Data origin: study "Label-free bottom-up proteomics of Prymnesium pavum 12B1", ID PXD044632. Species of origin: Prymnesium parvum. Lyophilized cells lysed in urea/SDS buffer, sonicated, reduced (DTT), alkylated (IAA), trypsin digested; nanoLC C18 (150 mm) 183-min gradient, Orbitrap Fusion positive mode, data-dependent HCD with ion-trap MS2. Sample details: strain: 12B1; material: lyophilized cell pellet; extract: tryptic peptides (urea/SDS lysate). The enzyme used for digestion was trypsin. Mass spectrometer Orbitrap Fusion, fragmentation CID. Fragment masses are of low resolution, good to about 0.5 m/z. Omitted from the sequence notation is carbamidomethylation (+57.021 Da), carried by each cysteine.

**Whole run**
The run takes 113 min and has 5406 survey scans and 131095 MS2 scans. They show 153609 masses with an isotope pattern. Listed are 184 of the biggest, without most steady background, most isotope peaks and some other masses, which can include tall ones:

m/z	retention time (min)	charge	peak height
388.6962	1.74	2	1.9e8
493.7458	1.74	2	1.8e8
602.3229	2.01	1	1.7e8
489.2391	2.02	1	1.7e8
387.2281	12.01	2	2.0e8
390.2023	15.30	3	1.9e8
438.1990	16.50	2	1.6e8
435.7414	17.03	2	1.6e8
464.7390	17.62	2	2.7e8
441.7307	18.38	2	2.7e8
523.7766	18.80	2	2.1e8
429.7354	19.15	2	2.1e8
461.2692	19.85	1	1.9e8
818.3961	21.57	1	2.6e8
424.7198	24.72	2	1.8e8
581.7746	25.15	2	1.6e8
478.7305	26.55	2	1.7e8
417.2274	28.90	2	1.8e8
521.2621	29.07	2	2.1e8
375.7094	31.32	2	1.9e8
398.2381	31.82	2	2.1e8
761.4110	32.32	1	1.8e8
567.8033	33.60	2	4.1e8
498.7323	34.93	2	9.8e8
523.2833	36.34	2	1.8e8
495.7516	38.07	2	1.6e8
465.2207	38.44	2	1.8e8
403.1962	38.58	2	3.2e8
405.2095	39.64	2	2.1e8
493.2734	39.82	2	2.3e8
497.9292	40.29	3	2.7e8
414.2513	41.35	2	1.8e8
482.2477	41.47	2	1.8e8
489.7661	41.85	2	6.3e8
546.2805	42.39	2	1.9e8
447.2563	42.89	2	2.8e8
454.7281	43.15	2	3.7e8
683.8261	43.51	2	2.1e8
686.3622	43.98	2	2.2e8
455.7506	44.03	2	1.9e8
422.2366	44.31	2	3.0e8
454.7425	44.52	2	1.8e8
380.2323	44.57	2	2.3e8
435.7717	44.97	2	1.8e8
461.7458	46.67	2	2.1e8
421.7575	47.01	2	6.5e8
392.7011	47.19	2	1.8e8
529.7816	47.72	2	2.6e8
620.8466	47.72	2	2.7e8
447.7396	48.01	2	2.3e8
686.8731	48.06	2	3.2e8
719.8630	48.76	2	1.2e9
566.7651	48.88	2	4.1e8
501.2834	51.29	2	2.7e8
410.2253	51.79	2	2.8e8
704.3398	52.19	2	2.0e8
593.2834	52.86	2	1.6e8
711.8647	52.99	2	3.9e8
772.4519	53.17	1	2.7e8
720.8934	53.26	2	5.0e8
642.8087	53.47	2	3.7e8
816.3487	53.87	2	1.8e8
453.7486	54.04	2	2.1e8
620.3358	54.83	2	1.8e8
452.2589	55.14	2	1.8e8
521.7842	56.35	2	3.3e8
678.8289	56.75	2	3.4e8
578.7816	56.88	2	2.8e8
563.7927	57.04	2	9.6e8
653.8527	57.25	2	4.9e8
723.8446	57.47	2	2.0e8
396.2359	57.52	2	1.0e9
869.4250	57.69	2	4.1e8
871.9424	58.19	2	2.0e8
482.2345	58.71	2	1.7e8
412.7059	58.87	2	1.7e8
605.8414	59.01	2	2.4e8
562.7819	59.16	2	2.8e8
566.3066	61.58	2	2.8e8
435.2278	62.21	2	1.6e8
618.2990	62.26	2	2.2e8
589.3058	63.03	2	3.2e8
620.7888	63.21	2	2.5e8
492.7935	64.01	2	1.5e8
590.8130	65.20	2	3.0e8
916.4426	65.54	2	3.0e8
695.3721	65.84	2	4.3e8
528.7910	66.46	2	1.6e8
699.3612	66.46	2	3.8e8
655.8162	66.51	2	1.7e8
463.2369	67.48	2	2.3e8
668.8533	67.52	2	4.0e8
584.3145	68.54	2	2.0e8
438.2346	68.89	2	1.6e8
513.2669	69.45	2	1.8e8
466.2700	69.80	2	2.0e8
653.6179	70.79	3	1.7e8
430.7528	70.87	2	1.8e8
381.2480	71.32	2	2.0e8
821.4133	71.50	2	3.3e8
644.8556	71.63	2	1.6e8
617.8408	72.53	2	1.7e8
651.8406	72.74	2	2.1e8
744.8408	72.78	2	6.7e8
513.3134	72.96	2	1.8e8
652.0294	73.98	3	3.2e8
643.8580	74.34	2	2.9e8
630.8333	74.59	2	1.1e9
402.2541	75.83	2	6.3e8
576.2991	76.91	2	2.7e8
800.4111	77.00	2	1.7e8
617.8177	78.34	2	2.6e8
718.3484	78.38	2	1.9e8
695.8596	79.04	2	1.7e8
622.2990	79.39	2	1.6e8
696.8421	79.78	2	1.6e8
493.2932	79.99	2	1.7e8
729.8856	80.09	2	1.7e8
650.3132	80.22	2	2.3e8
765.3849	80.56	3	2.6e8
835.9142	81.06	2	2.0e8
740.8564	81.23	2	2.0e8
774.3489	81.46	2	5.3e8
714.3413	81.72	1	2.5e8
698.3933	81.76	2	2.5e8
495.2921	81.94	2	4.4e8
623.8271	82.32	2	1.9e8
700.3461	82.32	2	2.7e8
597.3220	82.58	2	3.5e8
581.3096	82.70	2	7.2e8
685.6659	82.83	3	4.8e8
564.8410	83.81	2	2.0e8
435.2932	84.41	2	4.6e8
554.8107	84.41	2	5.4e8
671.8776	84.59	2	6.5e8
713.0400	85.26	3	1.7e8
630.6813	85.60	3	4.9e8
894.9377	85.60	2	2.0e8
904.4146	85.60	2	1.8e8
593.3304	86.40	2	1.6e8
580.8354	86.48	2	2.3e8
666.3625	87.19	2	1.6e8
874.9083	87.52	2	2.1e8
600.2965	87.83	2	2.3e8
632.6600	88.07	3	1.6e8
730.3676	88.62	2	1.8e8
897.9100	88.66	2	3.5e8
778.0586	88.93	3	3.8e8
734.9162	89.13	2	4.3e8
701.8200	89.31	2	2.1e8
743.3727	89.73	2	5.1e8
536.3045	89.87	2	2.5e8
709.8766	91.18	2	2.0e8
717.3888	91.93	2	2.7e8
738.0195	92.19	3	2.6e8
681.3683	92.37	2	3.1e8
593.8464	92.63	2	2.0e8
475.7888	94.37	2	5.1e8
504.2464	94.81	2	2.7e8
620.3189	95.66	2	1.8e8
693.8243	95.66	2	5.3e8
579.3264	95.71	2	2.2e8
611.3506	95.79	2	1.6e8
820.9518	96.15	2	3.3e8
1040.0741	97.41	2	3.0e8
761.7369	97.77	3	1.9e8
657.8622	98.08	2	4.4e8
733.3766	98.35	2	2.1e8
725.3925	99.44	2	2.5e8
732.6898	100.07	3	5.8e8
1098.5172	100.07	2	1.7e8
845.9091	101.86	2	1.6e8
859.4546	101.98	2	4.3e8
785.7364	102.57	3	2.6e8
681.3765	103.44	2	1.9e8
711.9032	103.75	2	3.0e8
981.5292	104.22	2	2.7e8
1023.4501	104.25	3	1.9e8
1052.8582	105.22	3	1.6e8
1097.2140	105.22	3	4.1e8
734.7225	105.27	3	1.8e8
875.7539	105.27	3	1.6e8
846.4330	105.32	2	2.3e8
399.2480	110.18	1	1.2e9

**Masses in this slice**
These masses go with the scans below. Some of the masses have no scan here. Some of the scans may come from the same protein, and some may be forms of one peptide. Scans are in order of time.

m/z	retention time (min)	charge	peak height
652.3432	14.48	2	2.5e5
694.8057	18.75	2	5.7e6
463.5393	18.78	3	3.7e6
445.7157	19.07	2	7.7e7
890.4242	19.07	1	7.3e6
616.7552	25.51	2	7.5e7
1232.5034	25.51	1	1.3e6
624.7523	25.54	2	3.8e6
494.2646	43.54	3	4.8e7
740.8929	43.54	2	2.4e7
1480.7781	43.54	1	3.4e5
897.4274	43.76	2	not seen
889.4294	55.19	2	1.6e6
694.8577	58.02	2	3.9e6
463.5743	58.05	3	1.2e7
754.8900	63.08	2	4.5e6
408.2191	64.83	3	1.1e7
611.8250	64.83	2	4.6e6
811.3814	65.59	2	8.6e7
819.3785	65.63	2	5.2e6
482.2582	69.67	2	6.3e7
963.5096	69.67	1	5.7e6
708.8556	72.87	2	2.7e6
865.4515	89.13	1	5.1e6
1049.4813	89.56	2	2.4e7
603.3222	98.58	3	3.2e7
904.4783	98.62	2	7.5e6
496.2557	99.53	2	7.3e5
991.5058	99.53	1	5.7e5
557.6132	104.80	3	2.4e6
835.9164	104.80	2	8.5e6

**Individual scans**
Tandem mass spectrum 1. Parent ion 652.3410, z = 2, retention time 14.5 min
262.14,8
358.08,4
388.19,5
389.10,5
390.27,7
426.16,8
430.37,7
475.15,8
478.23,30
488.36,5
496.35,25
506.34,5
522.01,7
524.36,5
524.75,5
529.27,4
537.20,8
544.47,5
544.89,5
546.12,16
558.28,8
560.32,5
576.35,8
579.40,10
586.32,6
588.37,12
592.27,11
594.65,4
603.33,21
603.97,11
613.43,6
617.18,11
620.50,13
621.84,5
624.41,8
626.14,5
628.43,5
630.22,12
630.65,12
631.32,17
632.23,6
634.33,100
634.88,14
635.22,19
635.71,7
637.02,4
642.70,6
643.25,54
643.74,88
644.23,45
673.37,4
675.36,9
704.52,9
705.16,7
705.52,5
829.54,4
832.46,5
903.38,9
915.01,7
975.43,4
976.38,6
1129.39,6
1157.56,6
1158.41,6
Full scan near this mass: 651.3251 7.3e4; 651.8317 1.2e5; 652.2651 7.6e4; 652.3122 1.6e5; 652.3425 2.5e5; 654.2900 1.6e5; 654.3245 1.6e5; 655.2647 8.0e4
ID: NTLNDDKLKDK, low
Annotation: 262.14 y2+ | 390.27 y3+ | 426.16 b4-NH3+ | 488.36 y8++ | 544.89 y9++ | 558.28 b5+ | 579.40 b10++ | 613.43 y5-H2O+ | 631.32 y5+ | 632.23 y5+ isotope | 643.74 precursor-H2O++ | 673.37 b6+ | 975.43 y8+ | 1157.56 b10+

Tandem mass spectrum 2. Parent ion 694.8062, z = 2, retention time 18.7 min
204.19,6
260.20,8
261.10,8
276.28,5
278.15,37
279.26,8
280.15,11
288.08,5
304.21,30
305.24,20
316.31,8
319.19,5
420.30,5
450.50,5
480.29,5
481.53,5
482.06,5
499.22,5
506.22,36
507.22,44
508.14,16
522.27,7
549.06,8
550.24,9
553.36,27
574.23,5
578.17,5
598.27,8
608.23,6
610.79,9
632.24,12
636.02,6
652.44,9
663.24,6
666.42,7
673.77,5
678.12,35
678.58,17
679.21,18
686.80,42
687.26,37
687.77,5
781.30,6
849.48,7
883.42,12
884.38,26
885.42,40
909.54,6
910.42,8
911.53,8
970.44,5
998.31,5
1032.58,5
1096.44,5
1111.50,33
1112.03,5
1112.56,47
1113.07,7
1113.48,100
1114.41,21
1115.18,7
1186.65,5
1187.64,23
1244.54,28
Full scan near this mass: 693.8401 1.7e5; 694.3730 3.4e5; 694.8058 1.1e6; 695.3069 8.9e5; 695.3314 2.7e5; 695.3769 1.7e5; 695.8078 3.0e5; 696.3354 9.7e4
ID: RFSDSSTQSDMK, very high
Annotation: 260.20 y2-H2O+ | 276.28 a2+ | 278.15 y2+ | 304.21 b2+ | 480.29 y4+ | 506.22 b4+ | 608.23 y5+ | 663.24 b6-NH3+ | 781.30 b7+ | 883.42 y8+ | 909.54 b8+ | 1111.50 b10+

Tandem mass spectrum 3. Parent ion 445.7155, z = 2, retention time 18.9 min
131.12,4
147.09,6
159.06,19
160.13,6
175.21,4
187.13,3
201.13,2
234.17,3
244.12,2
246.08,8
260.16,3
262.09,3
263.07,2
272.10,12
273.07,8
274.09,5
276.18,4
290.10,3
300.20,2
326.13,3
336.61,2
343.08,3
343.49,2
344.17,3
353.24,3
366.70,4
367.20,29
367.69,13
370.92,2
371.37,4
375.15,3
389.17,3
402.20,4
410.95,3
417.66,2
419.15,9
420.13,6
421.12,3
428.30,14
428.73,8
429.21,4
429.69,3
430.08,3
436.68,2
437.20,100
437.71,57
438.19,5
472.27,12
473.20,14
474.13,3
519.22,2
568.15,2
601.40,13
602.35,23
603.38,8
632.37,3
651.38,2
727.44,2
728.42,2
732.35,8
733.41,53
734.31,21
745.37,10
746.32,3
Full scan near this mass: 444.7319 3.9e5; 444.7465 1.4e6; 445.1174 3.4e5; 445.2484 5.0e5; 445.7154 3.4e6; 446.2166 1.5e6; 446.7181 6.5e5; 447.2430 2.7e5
ID: GTMEPVEK, very high
Annotation: 131.12 a2+ | 147.09 y1+ | 159.06 b2+ | 262.09 a3+ | 272.10 b3-H2O+ | 276.18 y2+ | 290.10 b3+ | 366.70 y6++ | 375.15 y3+ | 419.15 b4+ | 472.27 y4+ | 601.40 y5+ | 732.35 y6+

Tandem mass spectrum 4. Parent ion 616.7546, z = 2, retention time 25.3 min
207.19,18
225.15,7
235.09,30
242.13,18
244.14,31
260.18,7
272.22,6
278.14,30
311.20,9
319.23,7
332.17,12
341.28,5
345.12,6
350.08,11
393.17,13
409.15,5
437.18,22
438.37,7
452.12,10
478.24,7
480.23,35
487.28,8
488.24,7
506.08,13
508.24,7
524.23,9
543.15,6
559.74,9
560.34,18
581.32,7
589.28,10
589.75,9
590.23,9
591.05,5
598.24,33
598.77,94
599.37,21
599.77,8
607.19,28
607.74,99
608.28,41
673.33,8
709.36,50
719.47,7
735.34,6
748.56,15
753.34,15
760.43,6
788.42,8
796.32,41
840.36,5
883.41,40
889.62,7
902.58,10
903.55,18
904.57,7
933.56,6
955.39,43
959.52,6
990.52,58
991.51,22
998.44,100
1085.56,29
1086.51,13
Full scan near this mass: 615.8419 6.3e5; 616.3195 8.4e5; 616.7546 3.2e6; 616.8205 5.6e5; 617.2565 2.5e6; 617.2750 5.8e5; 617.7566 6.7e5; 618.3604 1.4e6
Compared with scan 2, this peptide measures about 156.10 Da lighter. Recurring here: that scan's y2+, y4+, y5+ and y8+. Moved by the same mass: scan 2's b4+ to 350.08 (b3+ here), b8+ to 753.34 (b7+ here), b10+ to 955.39 (b9+ here).
ID: FSDSSTQSDMK, very high
Annotation: 207.19 a2+ | 235.09 b2+ | 260.18 y2-H2O+ | 278.14 y2+ | 332.17 b3-H2O+ | 350.08 b3+ | 393.17 y3+ | 409.15 a4+ | 437.18 b4+ | 438.37 b4+ isotope | 480.23 y4+ | 524.23 b5+ | 543.15 y10++ | 607.19 b6-H2O+ | 607.74 precursor-H2O++ | 608.28 y5+ | 709.36 y6+ | 735.34 b7-H2O+ | 753.34 b7+ | 796.32 y7+ | 840.36 b8+ | 883.41 y8+ | 955.39 b9+ | 998.44 y9+ | 1085.56 y10+

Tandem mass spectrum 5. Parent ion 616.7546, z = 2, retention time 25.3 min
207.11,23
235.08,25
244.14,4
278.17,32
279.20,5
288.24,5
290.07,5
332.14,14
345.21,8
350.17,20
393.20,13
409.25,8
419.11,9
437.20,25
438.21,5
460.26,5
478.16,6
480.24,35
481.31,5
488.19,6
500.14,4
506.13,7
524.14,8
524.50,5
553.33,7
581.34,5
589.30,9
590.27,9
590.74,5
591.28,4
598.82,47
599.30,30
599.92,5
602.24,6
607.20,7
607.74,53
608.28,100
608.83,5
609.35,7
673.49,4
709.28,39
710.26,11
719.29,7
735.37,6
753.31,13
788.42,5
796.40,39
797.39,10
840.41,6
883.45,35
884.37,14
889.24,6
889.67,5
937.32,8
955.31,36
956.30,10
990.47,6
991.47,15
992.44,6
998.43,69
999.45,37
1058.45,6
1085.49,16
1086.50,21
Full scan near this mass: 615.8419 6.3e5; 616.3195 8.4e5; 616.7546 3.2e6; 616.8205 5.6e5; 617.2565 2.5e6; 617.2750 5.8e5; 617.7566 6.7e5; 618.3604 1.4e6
The same precursor as scan 4 and at about the same time. The peaks in common include that scan's y3+, y4+, y5+, y6+, y7+, y8+, y9+ and y10+.
ID: FSDSSTQSDMK, very high
Annotation: 207.11 a2+ | 235.08 b2+ | 278.17 y2+ | 332.14 b3-H2O+ | 350.17 b3+ | 393.20 y3+ | 409.25 a4+ | 419.11 b4-H2O+ | 437.20 b4+ | 438.21 b4+ isotope | 480.24 y4+ | 481.31 y4+ isotope | 506.13 b5-H2O+ | 524.14 b5+ | 590.27 y5-H2O+ | 607.20 b6-H2O+ | 607.74 precursor-H2O++ | 608.28 y5+ | 709.28 y6+ | 710.26 y6+ isotope | 735.37 b7-H2O+ | 753.31 b7+ | 796.40 y7+ | 797.39 y7+ isotope | 840.41 b8+ | 883.45 y8+ | 884.37 y8+ isotope | 937.32 b9-H2O+ | 955.31 b9+ | 956.30 b9+ isotope | 998.43 y9+ | 999.45 y9+ isotope | 1058.45 a10+ | 1085.49 y10+ | 1086.50 b10+

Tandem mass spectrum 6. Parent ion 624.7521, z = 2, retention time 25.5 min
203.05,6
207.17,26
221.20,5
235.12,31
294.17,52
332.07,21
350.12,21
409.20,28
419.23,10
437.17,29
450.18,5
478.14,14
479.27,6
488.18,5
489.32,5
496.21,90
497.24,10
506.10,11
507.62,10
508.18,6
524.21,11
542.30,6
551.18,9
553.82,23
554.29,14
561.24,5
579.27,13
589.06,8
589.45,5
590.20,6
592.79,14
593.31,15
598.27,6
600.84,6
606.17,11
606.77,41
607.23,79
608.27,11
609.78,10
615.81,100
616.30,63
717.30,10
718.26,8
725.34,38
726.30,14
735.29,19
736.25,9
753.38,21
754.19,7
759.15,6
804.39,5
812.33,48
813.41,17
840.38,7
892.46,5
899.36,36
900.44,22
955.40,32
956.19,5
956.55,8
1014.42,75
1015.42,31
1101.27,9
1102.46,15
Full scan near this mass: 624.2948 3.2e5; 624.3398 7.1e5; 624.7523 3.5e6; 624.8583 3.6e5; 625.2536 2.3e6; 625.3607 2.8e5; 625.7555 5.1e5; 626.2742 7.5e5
Compared with scan 4, the neutral mass is about 16.00 Da heavier. The peaks in common include scan 4's b2+, b3+, b4+, b5+, b7+, b8+ and b9+. Shifted by that mass: that scan's y2+ to 294.17, y3+ to 409.20, y4+ to 496.21, y6+ to 725.34, y7+ to 812.33.
ID: FSDSSTQSDM[Oxidation]K, very high
Annotation: 207.17 a2+ | 235.12 b2+ | 294.17 y2+ | 332.07 b3-H2O+ | 350.12 b3+ | 409.20 y3+ | 419.23 b4-H2O+ | 437.17 b4+ | 450.18 y8++ | 478.14 y4-H2O+ | 496.21 y4+ | 497.24 y4+ isotope | 506.10 b5-H2O+ | 507.62 y9++ | 524.21 b5+ | 542.30 y10-H2O++ | 551.18 y10++ | 607.23 b6-H2O+ or y5-NH3+ | 615.81 precursor-H2O++ | 725.34 y6+ | 726.30 y6+ isotope | 735.29 b7-H2O+ | 753.38 b7+ | 754.19 b7+ isotope | 812.33 y7+ | 813.41 y7+ isotope | 840.38 b8+ | 899.36 y8+ | 900.44 y8+ isotope | 955.40 b9+ | 1014.42 y9+ | 1015.42 y9+ isotope | 1102.46 b10+

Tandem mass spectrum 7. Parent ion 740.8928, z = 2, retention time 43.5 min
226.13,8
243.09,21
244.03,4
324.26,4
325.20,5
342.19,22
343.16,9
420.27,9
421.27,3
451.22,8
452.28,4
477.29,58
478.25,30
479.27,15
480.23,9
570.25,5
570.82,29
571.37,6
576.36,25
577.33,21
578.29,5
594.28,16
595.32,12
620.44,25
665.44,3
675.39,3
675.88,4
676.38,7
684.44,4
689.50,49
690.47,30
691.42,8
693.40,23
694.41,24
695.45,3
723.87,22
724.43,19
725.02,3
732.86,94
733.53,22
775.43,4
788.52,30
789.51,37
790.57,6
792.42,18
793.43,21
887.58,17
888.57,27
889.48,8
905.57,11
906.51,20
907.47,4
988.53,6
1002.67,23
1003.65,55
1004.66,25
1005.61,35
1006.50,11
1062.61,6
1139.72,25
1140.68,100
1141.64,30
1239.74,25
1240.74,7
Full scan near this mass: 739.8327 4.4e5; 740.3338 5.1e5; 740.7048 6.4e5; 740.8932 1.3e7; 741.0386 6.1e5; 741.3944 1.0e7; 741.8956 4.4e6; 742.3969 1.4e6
ID: NQVHDVVLVGGSTR, very high
Annotation: 226.13 b2-NH3+ | 243.09 b2+ | 324.26 b3-H2O+ | 325.20 b3-NH3+ | 342.19 b3+ | 420.27 y4+ | 421.27 y4+ isotope | 451.22 a4+ | 477.29 y5+ | 479.27 b4+ | 576.36 y6+ | 594.28 b5+ | 665.44 a6+ | 675.39 b6-H2O+ | 676.38 b6-NH3+ | 689.50 y7+ | 693.40 b6+ | 732.86 precursor-NH3++ | 775.43 b7-NH3+ | 788.52 y8+ | 792.42 b7+ | 887.58 y9+ or b8-H2O+ | 888.57 b8-NH3+ | 889.48 b8-NH3+ isotope | 905.57 b8+ | 1002.67 y10+ | 1004.66 b9+ | 1139.72 y11+

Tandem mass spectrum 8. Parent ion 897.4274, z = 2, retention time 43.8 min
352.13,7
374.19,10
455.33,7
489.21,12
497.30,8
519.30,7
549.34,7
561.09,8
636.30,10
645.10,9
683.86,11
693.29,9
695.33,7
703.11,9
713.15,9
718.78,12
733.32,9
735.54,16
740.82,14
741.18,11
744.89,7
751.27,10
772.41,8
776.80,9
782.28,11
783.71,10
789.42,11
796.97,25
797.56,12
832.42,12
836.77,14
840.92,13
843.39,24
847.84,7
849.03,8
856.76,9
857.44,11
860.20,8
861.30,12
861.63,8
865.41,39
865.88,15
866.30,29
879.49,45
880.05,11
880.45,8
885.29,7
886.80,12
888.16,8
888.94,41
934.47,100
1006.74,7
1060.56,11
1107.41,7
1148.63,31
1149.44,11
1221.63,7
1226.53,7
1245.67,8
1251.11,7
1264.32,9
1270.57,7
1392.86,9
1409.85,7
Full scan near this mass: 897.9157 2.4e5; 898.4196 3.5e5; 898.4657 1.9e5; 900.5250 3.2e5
ID: NQAAM[Oxidation]NPTNTVFDAKR, very high
Annotation: 374.19 y3+ | 489.21 y4+ | 636.30 y5+ | 735.54 y6+ | 740.82 y13++ | 836.77 y7+ | 1148.63 y10+ | 1149.44 y10+ isotope | 1245.67 y11-NH3+ | 1409.85 y12+

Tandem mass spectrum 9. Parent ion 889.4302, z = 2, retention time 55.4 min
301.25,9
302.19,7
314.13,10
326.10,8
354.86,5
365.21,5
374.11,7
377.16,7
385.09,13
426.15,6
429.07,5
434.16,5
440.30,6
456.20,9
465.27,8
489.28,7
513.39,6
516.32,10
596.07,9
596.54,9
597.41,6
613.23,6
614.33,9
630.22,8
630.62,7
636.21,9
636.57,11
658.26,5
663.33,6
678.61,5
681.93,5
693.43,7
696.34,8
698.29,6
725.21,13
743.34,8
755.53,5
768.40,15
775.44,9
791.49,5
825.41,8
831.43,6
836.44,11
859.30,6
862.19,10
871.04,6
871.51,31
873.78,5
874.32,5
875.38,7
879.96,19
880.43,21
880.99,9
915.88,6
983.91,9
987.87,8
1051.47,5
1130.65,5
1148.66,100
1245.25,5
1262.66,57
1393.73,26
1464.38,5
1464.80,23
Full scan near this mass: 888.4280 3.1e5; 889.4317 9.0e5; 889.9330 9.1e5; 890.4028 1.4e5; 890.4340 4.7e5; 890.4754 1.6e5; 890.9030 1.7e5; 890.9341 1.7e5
Relative to scan 8, this peptide measures about 15.99 Da lighter. Shared peaks include scan 8's y4+, y5+, y7+ and y10+. Moved by the same mass: that scan's y12+ to 1393.73.
ID: NQAAMNPTNTVFDAKR, very high
Annotation: 314.13 b3+ | 385.09 b4+ | 489.28 y4+ | 516.32 b5+ | 613.23 b6-NH3+ | 630.22 b6+ | 636.57 y5+ | 768.40 y14++ | 836.44 y7+ | 880.43 precursor-H2O++ | 1051.47 y9+ | 1130.65 y10-H2O+ | 1148.66 y10+ | 1262.66 y11+ | 1393.73 y12+ | 1464.80 y13+

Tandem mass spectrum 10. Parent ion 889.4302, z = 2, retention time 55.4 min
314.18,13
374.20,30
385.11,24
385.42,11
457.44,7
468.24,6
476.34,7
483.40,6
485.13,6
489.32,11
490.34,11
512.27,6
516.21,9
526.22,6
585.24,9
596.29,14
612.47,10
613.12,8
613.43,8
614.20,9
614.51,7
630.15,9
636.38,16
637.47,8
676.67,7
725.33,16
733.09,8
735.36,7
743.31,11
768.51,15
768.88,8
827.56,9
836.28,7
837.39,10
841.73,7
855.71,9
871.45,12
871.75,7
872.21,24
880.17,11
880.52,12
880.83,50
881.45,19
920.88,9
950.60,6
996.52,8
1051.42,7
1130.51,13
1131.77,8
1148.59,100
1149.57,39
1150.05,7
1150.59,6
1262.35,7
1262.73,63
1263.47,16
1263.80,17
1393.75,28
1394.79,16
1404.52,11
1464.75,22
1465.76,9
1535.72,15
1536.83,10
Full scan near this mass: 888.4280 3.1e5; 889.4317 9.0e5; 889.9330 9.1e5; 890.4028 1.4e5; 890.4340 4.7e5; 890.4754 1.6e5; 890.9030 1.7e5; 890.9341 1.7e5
The same precursor as scan 9 and at about the same time. Recurring here: that scan's b6+, y4+, y5+, y10+, y11+, y12+, y13+ and y14++.
ID: NQAAMNPTNTVFDAKR, very high
Annotation: 314.18 b3+ | 374.20 y3+ | 385.11 b4+ | 489.32 y4+ | 516.21 b5+ | 526.22 y9++ | 613.12 b6-NH3+ | 630.15 b6+ | 636.38 y5+ | 637.47 y5+ isotope | 733.09 y13++ | 735.36 y6+ | 768.51 y14++ | 880.83 precursor-H2O++ | 950.60 y8+ | 1148.59 y10+ | 1149.57 y10+ isotope | 1262.73 y11+ | 1393.75 y12+ | 1394.79 y12+ isotope | 1404.52 b13+ | 1464.75 y13+ | 1465.76 y13+ isotope | 1535.72 y14+ | 1536.83 y14+ isotope

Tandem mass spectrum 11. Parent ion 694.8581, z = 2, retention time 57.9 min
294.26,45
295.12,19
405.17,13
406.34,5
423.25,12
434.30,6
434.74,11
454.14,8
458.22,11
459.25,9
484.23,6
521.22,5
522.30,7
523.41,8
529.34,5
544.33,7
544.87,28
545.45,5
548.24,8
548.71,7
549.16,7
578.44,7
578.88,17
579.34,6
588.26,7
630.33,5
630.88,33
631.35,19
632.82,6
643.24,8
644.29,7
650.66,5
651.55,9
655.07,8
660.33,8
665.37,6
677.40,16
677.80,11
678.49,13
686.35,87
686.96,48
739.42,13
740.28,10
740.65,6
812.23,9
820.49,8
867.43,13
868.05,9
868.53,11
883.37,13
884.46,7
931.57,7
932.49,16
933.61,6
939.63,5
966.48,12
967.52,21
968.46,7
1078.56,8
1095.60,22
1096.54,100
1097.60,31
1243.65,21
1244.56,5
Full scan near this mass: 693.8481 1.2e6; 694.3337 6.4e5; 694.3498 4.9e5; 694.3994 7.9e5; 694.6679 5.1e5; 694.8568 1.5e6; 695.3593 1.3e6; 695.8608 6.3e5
ID: EGDRPAIQVEFK, very high
Annotation: 294.26 y2+ | 405.17 y3-H2O+ | 423.25 y3+ | 458.22 b4+ | 522.30 y4+ | 544.33 y9++ | 630.33 y11++ | 686.35 precursor-H2O++ | 739.42 b7+ | 867.43 b8+ | 931.57 y8+ | 966.48 b9+ | 1078.56 b10-NH3+ | 1095.60 b10+

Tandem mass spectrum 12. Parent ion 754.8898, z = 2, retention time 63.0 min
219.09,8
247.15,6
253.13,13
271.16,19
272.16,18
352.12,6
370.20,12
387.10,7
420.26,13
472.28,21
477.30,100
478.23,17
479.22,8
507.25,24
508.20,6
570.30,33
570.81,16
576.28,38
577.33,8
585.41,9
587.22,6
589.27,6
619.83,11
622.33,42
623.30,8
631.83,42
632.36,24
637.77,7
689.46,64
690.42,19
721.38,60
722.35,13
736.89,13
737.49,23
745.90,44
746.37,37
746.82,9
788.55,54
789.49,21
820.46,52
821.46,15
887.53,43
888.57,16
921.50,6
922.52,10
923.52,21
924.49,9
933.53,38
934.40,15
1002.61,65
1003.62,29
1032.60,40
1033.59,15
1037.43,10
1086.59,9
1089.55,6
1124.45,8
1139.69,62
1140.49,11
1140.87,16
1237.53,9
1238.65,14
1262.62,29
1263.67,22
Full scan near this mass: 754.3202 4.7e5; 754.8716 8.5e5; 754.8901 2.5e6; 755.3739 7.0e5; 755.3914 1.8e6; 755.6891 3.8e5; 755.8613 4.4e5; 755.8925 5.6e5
Compared with scan 7, this peptide measures about 27.99 Da heavier. The peaks in common include scan 7's y4+, y5+, y6+, y7+, y8+, y10+ and y11+. Shifted by that mass: that scan's b2+ to 271.16, b3+ to 370.20, b4+ to 507.25, b5+ to 622.33, b6+ to 721.38.
ID: [Formyl]-NQVHDVVLVGGSTR, moderate
Annotation: 253.13 b2-H2O+ | 271.16 b2+ | 352.12 b3-H2O+ | 370.20 b3+ | 420.26 y4+ | 477.30 y5+ | 478.23 y5+ isotope | 507.25 b4+ | 508.20 b4+ isotope | 570.30 y11++ | 576.28 y6+ | 577.33 y6+ isotope | 619.83 y12++ | 622.33 b5+ | 623.30 b5+ isotope | 689.46 y7+ | 690.42 y7+ isotope | 721.38 b6+ | 722.35 b6+ isotope | 745.90 precursor-H2O++ | 788.55 y8+ | 789.49 y8+ isotope | 820.46 b7+ | 821.46 b7+ isotope | 887.53 y9+ | 888.57 y9+ isotope | 933.53 b8+ | 934.40 b8+ isotope | 1002.61 y10+ | 1003.62 y10+ isotope | 1032.60 b9+ | 1033.59 b9+ isotope | 1089.55 b10+ | 1139.69 y11+ | 1238.65 y12+

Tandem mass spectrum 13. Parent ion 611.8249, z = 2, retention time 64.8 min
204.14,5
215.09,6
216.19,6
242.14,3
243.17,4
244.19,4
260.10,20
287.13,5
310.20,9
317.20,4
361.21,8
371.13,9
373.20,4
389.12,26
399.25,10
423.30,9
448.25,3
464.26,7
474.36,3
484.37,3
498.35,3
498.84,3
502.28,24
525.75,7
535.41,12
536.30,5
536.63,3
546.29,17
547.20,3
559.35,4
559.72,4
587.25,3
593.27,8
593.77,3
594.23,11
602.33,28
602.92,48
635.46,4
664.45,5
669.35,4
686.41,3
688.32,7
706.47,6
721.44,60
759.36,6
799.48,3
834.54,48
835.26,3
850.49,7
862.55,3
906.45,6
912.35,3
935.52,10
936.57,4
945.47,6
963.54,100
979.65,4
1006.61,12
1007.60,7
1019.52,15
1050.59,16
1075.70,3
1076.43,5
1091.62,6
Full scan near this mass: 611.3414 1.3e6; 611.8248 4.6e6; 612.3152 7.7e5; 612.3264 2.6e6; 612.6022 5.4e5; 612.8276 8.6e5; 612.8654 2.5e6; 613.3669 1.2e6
ID: MKEIGEAFLGK, very high
Annotation: 204.14 y2+ | 242.14 b2-H2O+ | 243.17 b2-NH3+ | 260.10 b2+ | 317.20 y3+ | 361.21 a3+ | 371.13 b3-H2O+ | 389.12 b3+ | 464.26 y4+ | 474.36 a4+ | 484.37 b4-H2O+ | 502.28 b4+ | 535.41 y5+ | 536.30 y5+ isotope | 546.29 y10++ | 559.35 b5+ | 602.92 precursor-H2O++ | 664.45 y6+ | 688.32 b6+ | 721.44 y7+ | 759.36 b7+ | 834.54 y8+ | 906.45 b8+ | 945.47 y9-H2O+ | 963.54 y9+ | 1019.52 b9+ | 1091.62 y10+

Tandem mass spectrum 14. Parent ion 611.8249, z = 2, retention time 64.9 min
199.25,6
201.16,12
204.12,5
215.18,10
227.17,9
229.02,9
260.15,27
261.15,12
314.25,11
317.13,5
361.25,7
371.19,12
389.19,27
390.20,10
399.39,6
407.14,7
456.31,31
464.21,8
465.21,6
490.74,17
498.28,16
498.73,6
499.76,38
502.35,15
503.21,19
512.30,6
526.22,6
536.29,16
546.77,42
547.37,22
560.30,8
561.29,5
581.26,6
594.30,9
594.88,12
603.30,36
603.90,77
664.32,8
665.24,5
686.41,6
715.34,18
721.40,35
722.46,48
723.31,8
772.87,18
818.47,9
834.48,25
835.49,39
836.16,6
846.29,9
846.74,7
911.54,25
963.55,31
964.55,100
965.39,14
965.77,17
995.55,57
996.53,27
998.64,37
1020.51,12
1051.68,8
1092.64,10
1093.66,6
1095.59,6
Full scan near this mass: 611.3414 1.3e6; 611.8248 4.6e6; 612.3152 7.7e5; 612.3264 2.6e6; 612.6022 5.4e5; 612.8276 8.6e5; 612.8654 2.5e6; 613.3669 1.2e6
The same precursor as scan 13 and at about the same time. Shared peaks include scan 13's y2+, y3+, y4+, y6+, y7+, y8+, y9+ and y10++.
ID: MKEIGEAFLGK, very high
Annotation: 204.12 y2+ | 260.15 b2+ | 317.13 y3+ | 371.19 b3-H2O+ | 389.19 b3+ | 464.21 y4+ | 502.35 b4+ | 546.77 y10++ | 603.30 precursor-H2O++ | 664.32 y6+ | 721.40 y7+ | 834.48 y8+ | 963.55 y9+

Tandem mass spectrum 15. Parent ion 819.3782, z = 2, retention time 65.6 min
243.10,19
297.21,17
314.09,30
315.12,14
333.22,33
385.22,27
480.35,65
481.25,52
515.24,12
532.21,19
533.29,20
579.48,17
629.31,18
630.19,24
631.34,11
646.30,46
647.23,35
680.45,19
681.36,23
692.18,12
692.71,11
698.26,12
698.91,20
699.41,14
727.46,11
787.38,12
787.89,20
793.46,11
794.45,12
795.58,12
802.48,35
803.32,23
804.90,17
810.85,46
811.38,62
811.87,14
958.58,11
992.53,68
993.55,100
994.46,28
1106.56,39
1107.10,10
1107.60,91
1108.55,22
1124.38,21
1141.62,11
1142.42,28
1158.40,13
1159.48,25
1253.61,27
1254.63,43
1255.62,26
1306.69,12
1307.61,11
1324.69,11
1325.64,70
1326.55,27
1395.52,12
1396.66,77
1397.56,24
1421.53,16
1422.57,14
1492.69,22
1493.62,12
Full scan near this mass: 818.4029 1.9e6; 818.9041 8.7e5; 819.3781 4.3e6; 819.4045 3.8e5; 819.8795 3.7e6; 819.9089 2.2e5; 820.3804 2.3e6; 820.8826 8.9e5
Relative to scan 8, the neutral mass is about 156.10 Da lighter. Shifted by that mass: scan 8's y4+ to 333.22 (y3+ here), y5+ to 480.35 (y4+ here), y6+ to 579.48 (y5+ here), y7+ to 680.45 (y6+ here), y10+ to 992.53 (y9+ here).
ID: NQAAM[Oxidation]NPTNTVFDAK, very high
Annotation: 243.10 b2+ | 297.21 b3-NH3+ | 314.09 b3+ | 333.22 y3+ | 385.22 b4+ | 480.35 y4+ | 515.24 b5-NH3+ | 532.21 b5+ | 579.48 y5+ | 629.31 b6-NH3+ | 646.30 b6+ | 680.45 y6+ | 794.45 y7+ | 992.53 y9+ | 1106.56 y10+ | 1141.62 b11-NH3+ | 1253.61 y11+ | 1324.69 y12+

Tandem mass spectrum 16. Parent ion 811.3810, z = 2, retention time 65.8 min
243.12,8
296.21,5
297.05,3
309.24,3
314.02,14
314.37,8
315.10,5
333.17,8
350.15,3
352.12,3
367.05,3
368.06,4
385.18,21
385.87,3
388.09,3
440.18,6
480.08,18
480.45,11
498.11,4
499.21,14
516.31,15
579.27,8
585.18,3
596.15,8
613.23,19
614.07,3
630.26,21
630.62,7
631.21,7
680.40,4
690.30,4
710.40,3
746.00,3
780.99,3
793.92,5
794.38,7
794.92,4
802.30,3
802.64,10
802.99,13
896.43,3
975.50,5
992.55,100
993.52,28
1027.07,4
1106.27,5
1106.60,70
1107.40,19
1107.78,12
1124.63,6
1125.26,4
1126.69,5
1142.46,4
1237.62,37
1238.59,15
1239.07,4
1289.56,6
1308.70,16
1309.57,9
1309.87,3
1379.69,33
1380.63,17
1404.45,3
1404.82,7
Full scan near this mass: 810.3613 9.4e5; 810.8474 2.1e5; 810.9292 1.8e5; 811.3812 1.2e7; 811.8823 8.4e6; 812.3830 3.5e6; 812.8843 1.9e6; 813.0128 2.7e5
Against scan 15, this peptide measures about 15.99 Da lighter. Recurring here: scan 15's b4+, y3+, y4+, y5+, y6+, y7+, y9+ and y10+. Shifted by that mass: that scan's b5+ to 516.31, b6+ to 630.26, y11+ to 1237.62, y12+ to 1308.70.
ID: NQAAMNPTNTVFDAK, very high
Annotation: 243.12 b2+ | 296.21 b3-H2O+ | 314.02 b3+ | 333.17 y3+ | 367.05 b4-H2O+ | 368.06 b4-NH3+ | 385.18 b4+ | 480.08 y4+ | 498.11 b5-H2O+ | 499.21 b5-NH3+ | 516.31 b5+ | 579.27 y5+ | 613.23 b6-NH3+ | 614.07 b6-NH3+ isotope | 630.26 b6+ | 680.40 y6+ | 690.30 y13++ | 710.40 b7-NH3+ | 794.38 y7+ | 802.64 precursor-H2O++ | 975.50 y9-NH3+ | 992.55 y9+ | 993.52 y9+ isotope | 1106.60 y10+ | 1124.63 b11-H2O+ | 1142.46 b11+ | 1237.62 y11+ | 1238.59 y11+ isotope | 1289.56 b12+ | 1308.70 y12+ | 1309.57 y12+ isotope | 1379.69 y13+ | 1380.63 y13+ isotope

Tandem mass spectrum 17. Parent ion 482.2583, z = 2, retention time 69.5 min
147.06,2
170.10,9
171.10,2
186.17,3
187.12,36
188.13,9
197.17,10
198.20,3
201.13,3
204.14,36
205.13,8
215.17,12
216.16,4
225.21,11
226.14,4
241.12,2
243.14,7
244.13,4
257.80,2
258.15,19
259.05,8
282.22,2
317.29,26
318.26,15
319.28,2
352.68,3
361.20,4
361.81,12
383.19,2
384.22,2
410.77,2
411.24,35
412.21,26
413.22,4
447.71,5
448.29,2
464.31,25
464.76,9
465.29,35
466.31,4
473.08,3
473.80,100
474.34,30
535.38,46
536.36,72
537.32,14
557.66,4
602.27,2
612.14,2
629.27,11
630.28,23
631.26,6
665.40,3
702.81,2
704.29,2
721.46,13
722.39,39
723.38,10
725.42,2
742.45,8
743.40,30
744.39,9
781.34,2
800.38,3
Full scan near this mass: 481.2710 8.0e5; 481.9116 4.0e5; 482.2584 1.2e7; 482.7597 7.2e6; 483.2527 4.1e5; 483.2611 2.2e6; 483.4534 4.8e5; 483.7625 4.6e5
Compared with scan 13, this peptide measures about 259.13 Da lighter. The peaks in common include scan 13's y2+, y3+, y4+, y5+ and y7+. Moved by the same mass: scan 13's b4+ to 243.14 (b2+ here).
ID: EIGEAFLGK, very high
Annotation: 186.17 y2-H2O+ | 187.12 y2-NH3+ | 204.14 y2+ | 215.17 a2+ | 225.21 b2-H2O+ | 243.14 b2+ | 282.22 b3-H2O+ | 317.29 y3+ | 361.20 y7++ | 411.24 b4-H2O+ | 464.31 y4+ | 535.38 y5+ | 629.27 b6-H2O+ | 721.46 y7+ | 742.45 b7-H2O+

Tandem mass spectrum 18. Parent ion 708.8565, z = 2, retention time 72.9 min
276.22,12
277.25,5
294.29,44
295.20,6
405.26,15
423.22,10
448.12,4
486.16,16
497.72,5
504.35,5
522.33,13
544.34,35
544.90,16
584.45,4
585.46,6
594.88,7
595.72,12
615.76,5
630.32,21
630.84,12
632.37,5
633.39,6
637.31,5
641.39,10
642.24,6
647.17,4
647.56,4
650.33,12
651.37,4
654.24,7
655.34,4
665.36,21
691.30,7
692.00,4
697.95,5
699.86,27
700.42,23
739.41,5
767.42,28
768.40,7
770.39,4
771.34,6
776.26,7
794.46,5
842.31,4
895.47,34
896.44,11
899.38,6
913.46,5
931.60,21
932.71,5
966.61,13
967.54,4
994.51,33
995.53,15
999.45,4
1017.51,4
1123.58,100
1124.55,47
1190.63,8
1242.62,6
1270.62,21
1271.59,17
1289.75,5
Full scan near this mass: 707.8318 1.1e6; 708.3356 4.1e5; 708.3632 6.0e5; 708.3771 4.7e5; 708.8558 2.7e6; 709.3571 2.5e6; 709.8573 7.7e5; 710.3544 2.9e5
Relative to scan 11, the neutral mass is about 28.00 Da heavier. Shared peaks include that scan's y2+, y3+, y4+, y8+, y9++ and y11++. Shifted by that mass: that scan's b4+ to 486.16, b7+ to 767.42, b8+ to 895.47, b9+ to 994.51, b10+ to 1123.58.
ID: [Formyl]-EGDRPAIQVEFK, high
Annotation: 276.22 y2-H2O+ | 294.29 y2+ | 405.26 y3-H2O+ | 423.22 y3+ | 486.16 b4+ | 504.35 y4-H2O+ | 522.33 y4+ | 544.34 y9++ | 630.32 y11++ | 632.37 y5-H2O+ | 633.39 y5-NH3+ | 637.31 b6-NH3+ | 650.33 y5+ | 651.37 y5+ isotope | 654.24 b6+ | 655.34 b6+ isotope | 699.86 precursor-H2O++ | 739.41 a7+ | 767.42 b7+ | 768.40 b7+ isotope | 895.47 b8+ | 896.44 b8+ isotope | 913.46 y8-H2O+ | 931.60 y8+ | 932.71 y8+ isotope | 994.51 b9+ | 995.53 b9+ isotope | 1123.58 b10+ | 1124.55 b10+ isotope | 1270.62 b11+ | 1271.59 b11+ isotope

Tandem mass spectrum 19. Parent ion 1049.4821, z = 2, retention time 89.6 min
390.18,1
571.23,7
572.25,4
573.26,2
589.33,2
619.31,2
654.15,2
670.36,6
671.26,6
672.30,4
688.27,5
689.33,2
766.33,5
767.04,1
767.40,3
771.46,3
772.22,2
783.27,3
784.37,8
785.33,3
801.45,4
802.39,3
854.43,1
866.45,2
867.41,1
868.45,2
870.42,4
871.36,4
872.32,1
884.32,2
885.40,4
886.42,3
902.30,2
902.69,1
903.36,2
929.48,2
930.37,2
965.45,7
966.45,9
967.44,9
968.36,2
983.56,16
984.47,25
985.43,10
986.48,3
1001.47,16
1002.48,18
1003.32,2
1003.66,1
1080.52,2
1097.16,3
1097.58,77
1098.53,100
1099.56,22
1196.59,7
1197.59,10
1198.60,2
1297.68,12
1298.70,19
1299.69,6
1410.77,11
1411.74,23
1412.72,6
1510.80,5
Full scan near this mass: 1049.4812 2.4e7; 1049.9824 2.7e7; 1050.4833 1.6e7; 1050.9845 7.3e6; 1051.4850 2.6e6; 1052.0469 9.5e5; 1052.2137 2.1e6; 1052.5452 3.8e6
ID: ECNNAVITVPAYFNDSQR, very high
Annotation: 390.18 y3+ | 571.23 b5-H2O+ | 589.33 b5+ | 619.31 y5+ | 670.36 b6-H2O+ | 671.26 b6-NH3+ | 688.27 b6+ | 689.33 b6+ isotope | 766.33 y6+ | 783.27 b7-H2O+ | 784.37 b7-NH3+ | 785.33 b7-NH3+ isotope | 801.45 b7+ | 885.40 b8-NH3+ | 983.56 b9-H2O+ | 984.47 b9-NH3+ | 985.43 b9-NH3+ isotope | 1001.47 b9+ | 1097.58 y9+ | 1098.53 b10+ | 1099.56 b10+ isotope | 1196.59 y10+ | 1297.68 y11+ | 1410.77 y12+

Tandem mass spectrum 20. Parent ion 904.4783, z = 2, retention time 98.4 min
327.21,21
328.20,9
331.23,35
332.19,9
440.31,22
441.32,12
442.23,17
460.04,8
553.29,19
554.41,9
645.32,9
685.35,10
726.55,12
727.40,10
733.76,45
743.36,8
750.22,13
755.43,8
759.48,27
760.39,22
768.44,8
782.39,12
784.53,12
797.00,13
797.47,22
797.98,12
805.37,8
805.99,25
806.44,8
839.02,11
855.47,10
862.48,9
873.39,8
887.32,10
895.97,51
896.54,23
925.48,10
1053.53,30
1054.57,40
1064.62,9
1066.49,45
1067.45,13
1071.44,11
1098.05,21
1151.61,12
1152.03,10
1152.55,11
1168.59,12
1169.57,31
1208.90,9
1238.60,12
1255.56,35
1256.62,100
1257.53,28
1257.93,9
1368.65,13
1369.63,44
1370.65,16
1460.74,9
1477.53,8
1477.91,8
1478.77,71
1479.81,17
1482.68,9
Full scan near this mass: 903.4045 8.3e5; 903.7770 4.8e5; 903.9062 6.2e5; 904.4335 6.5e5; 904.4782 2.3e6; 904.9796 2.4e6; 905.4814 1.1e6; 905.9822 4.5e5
ID: VVQLLSDFFNGKEPSK, very high
Annotation: 327.21 b3+ | 331.23 y3+ | 440.31 b4+ | 442.23 y4-H2O+ | 553.29 b5+ | 554.41 b5+ isotope | 645.32 y6+ | 755.43 b7+ | 759.48 y7+ | 805.37 y14++ | 1053.53 y9+ | 1168.59 y10+ | 1238.60 y11-NH3+ | 1255.56 y11+ | 1368.65 y12+ | 1460.74 b13-NH3+ | 1477.91 b13+

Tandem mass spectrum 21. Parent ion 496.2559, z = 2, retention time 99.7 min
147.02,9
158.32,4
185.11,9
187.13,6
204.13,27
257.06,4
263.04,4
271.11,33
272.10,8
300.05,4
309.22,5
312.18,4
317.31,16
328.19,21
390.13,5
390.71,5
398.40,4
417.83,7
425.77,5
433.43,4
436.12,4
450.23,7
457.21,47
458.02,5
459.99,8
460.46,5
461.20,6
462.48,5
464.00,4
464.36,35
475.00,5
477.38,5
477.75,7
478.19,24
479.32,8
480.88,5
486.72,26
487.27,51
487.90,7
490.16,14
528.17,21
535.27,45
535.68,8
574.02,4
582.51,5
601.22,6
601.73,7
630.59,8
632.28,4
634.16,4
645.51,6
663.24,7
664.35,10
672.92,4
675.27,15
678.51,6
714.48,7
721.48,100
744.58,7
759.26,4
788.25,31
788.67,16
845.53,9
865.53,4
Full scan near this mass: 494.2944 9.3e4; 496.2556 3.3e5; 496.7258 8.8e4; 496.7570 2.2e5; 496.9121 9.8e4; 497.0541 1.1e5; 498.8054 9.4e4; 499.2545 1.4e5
Compared with scan 17, the neutral mass is about 28.00 Da heavier. Recurring here: that scan's y2+, y3+, y4+, y5+ and y7+. Shifted by that mass: that scan's b2+ to 271.11.
ID: [Formyl]-EIGEAFLGK, high
Annotation: 147.02 y1+ | 187.13 y2-NH3+ | 204.13 y2+ | 271.11 b2+ | 317.31 y3+ | 328.19 b3+ | 457.21 b4+ | 458.02 b4+ isotope | 464.36 y4+ | 487.27 precursor-H2O++ | 528.17 b5+ | 535.27 y5+ | 664.35 y6+ | 675.27 b6+ | 721.48 y7+ | 788.25 b7+ | 845.53 b8+

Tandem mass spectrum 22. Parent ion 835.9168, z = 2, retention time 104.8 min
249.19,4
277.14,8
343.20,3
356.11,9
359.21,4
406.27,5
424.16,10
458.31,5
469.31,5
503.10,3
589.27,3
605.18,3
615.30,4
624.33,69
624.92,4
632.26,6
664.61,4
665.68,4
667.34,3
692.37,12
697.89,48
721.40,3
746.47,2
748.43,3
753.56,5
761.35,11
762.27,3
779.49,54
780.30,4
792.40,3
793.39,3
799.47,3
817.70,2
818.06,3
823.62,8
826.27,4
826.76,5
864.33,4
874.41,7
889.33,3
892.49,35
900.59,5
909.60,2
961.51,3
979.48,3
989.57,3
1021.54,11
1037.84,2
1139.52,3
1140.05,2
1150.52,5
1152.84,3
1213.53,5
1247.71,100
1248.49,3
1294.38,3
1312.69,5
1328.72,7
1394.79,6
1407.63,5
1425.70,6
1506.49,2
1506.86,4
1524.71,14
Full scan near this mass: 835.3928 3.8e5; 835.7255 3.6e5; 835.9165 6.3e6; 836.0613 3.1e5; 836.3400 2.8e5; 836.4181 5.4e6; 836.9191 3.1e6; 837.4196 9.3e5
ID: EFFPEEISSM[Oxidation]VLVK, very high
Annotation: 249.19 a2+ | 277.14 b2+ | 359.21 y3+ | 406.27 b3-H2O+ | 424.16 b3+ | 458.31 y4+ | 624.33 y11++ | 632.26 b5-H2O+ | 692.37 y6+ | 697.89 y12++ | 761.35 b6-H2O+ | 762.27 b6-H2O+ isotope | 779.49 y7+ | 780.30 y7+ isotope | 874.41 b7-H2O+ | 892.49 y8+ | 961.51 b8-H2O+ | 979.48 b8+ | 1021.54 y9+ | 1213.53 b10+ | 1247.71 y11+ | 1312.69 b11+ | 1394.79 y12+ | 1407.63 b12-H2O+ | 1425.70 b12+ | 1506.86 b13-H2O+ | 1524.71 b13+

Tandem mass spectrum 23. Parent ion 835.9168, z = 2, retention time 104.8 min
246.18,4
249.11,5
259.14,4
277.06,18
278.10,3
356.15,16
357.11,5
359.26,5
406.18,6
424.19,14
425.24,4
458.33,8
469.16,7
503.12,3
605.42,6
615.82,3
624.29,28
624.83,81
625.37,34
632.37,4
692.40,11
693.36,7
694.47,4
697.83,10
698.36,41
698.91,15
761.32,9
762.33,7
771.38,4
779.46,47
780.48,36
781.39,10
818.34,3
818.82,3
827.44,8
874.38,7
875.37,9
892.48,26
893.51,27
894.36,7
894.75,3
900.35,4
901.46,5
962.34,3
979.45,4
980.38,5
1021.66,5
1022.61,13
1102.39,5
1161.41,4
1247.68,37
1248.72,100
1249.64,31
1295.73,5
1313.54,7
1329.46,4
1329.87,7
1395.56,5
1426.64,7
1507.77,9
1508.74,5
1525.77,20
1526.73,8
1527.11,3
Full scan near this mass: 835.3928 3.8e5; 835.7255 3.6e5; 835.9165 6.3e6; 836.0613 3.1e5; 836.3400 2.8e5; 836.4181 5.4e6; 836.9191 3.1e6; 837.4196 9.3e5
Same precursor as scan 22 and at about the same time. The peaks in common include that scan's y4+, y6+, y7+, y8+, y9+, y11+, y11++ and y12++.
ID: EFFPEEISSM[Oxidation]VLVK, very high
Annotation: 246.18 y2+ | 249.11 a2+ | 259.14 b2-H2O+ | 277.06 b2+ | 359.26 y3+ | 406.18 b3-H2O+ | 424.19 b3+ | 425.24 b3+ isotope | 458.33 y4+ | 605.42 y5+ | 624.29 y11++ | 632.37 b5-H2O+ | 692.40 y6+ | 698.36 y12++ | 761.32 b6-H2O+ | 771.38 y13++ | 779.46 y7+ | 874.38 b7-H2O+ | 875.37 b7-NH3+ or y8-NH3+ | 892.48 y8+ | 979.45 b8+ | 1021.66 y9+ | 1247.68 y11+

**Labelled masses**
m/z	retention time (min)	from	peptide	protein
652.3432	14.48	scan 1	NTLNDDKLKDK (uncertain)	a variant or close relative of Heat shock protein 70 (A0AB34IEN1), if the peptide is right
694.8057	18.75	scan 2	RFSDSSTQSDMK	Heat shock protein 70 (A0AB34IEN1)
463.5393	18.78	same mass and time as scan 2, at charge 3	RFSDSSTQSDMK	Heat shock protein 70 (A0AB34IEN1)
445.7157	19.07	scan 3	GTMEPVEK	Heat shock protein 70 (A0AB34IEN1)
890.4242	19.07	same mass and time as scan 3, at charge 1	GTMEPVEK	Heat shock protein 70 (A0AB34IEN1)
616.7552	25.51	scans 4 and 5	FSDSSTQSDMK	Heat shock protein 70 (A0AB34IEN1)
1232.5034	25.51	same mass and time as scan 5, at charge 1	FSDSSTQSDMK	Heat shock protein 70 (A0AB34IEN1)
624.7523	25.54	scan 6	FSDSSTQSDM[Oxidation]K	Heat shock protein 70 (A0AB34IEN1)
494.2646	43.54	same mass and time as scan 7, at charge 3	NQVHDVVLVGGSTR	Heat shock protein 70 (A0AB34IEN1)
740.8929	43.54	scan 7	NQVHDVVLVGGSTR	Heat shock protein 70 (A0AB34IEN1)
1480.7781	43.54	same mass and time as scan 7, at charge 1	NQVHDVVLVGGSTR	Heat shock protein 70 (A0AB34IEN1)
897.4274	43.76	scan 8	NQAAM[Oxidation]NPTNTVFDAKR	Heat shock protein 70 (A0AB34IEN1)
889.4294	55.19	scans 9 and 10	NQAAMNPTNTVFDAKR	Heat shock protein 70 (A0AB34IEN1)
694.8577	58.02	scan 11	EGDRPAIQVEFK	Heat shock protein 70 (A0AB34IEN1)
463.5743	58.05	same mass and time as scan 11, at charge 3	EGDRPAIQVEFK	Heat shock protein 70 (A0AB34IEN1)
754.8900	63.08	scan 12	[Formyl]-NQVHDVVLVGGSTR (uncertain)	Heat shock protein 70 (A0AB34IEN1), if the peptide is right
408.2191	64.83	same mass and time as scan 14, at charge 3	MKEIGEAFLGK	Heat shock protein 70 (A0AB34IEN1)
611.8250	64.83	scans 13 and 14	MKEIGEAFLGK	Heat shock protein 70 (A0AB34IEN1)
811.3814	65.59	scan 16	NQAAMNPTNTVFDAK	Heat shock protein 70 (A0AB34IEN1)
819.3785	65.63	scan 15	NQAAM[Oxidation]NPTNTVFDAK	Heat shock protein 70 (A0AB34IEN1)
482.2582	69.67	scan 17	EIGEAFLGK	Heat shock protein 70 (A0AB34IEN1)
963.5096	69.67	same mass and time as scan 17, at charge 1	EIGEAFLGK	Heat shock protein 70 (A0AB34IEN1)
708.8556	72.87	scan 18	[Formyl]-EGDRPAIQVEFK	Heat shock protein 70 (A0AB34IEN1)
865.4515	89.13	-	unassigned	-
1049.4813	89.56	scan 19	ECNNAVITVPAYFNDSQR	Heat shock protein 70 (A0AB34IEN1)
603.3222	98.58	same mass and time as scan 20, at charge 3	VVQLLSDFFNGKEPSK	Heat shock protein 70 (A0AB34IEN1)
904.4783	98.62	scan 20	VVQLLSDFFNGKEPSK	Heat shock protein 70 (A0AB34IEN1)
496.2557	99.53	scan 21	[Formyl]-EIGEAFLGK	Heat shock protein 70 (A0AB34IEN1)
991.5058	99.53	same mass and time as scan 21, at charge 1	[Formyl]-EIGEAFLGK	Heat shock protein 70 (A0AB34IEN1)
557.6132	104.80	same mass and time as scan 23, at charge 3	EFFPEEISSM[Oxidation]VLVK	Heat shock protein 70 (A0AB34IEN1)
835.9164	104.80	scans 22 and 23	EFFPEEISSM[Oxidation]VLVK	Heat shock protein 70 (A0AB34IEN1)

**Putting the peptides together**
- Scans 2, 3, 4, 5, 6, 7, 8, 9, 10, 11, 13, 14, 15, 16, 17, 18, 19, 20, 21, 22 and 23: 12 peptides of Heat shock protein 70 (AB1Y20_016190, A0AB34IEN1). These scans cover residues 62-77, 82-93, 103-114, 119-161, 318-325, 335-348 and 352-367 of its 654 residues. Scans 1 and 12 may belong here too.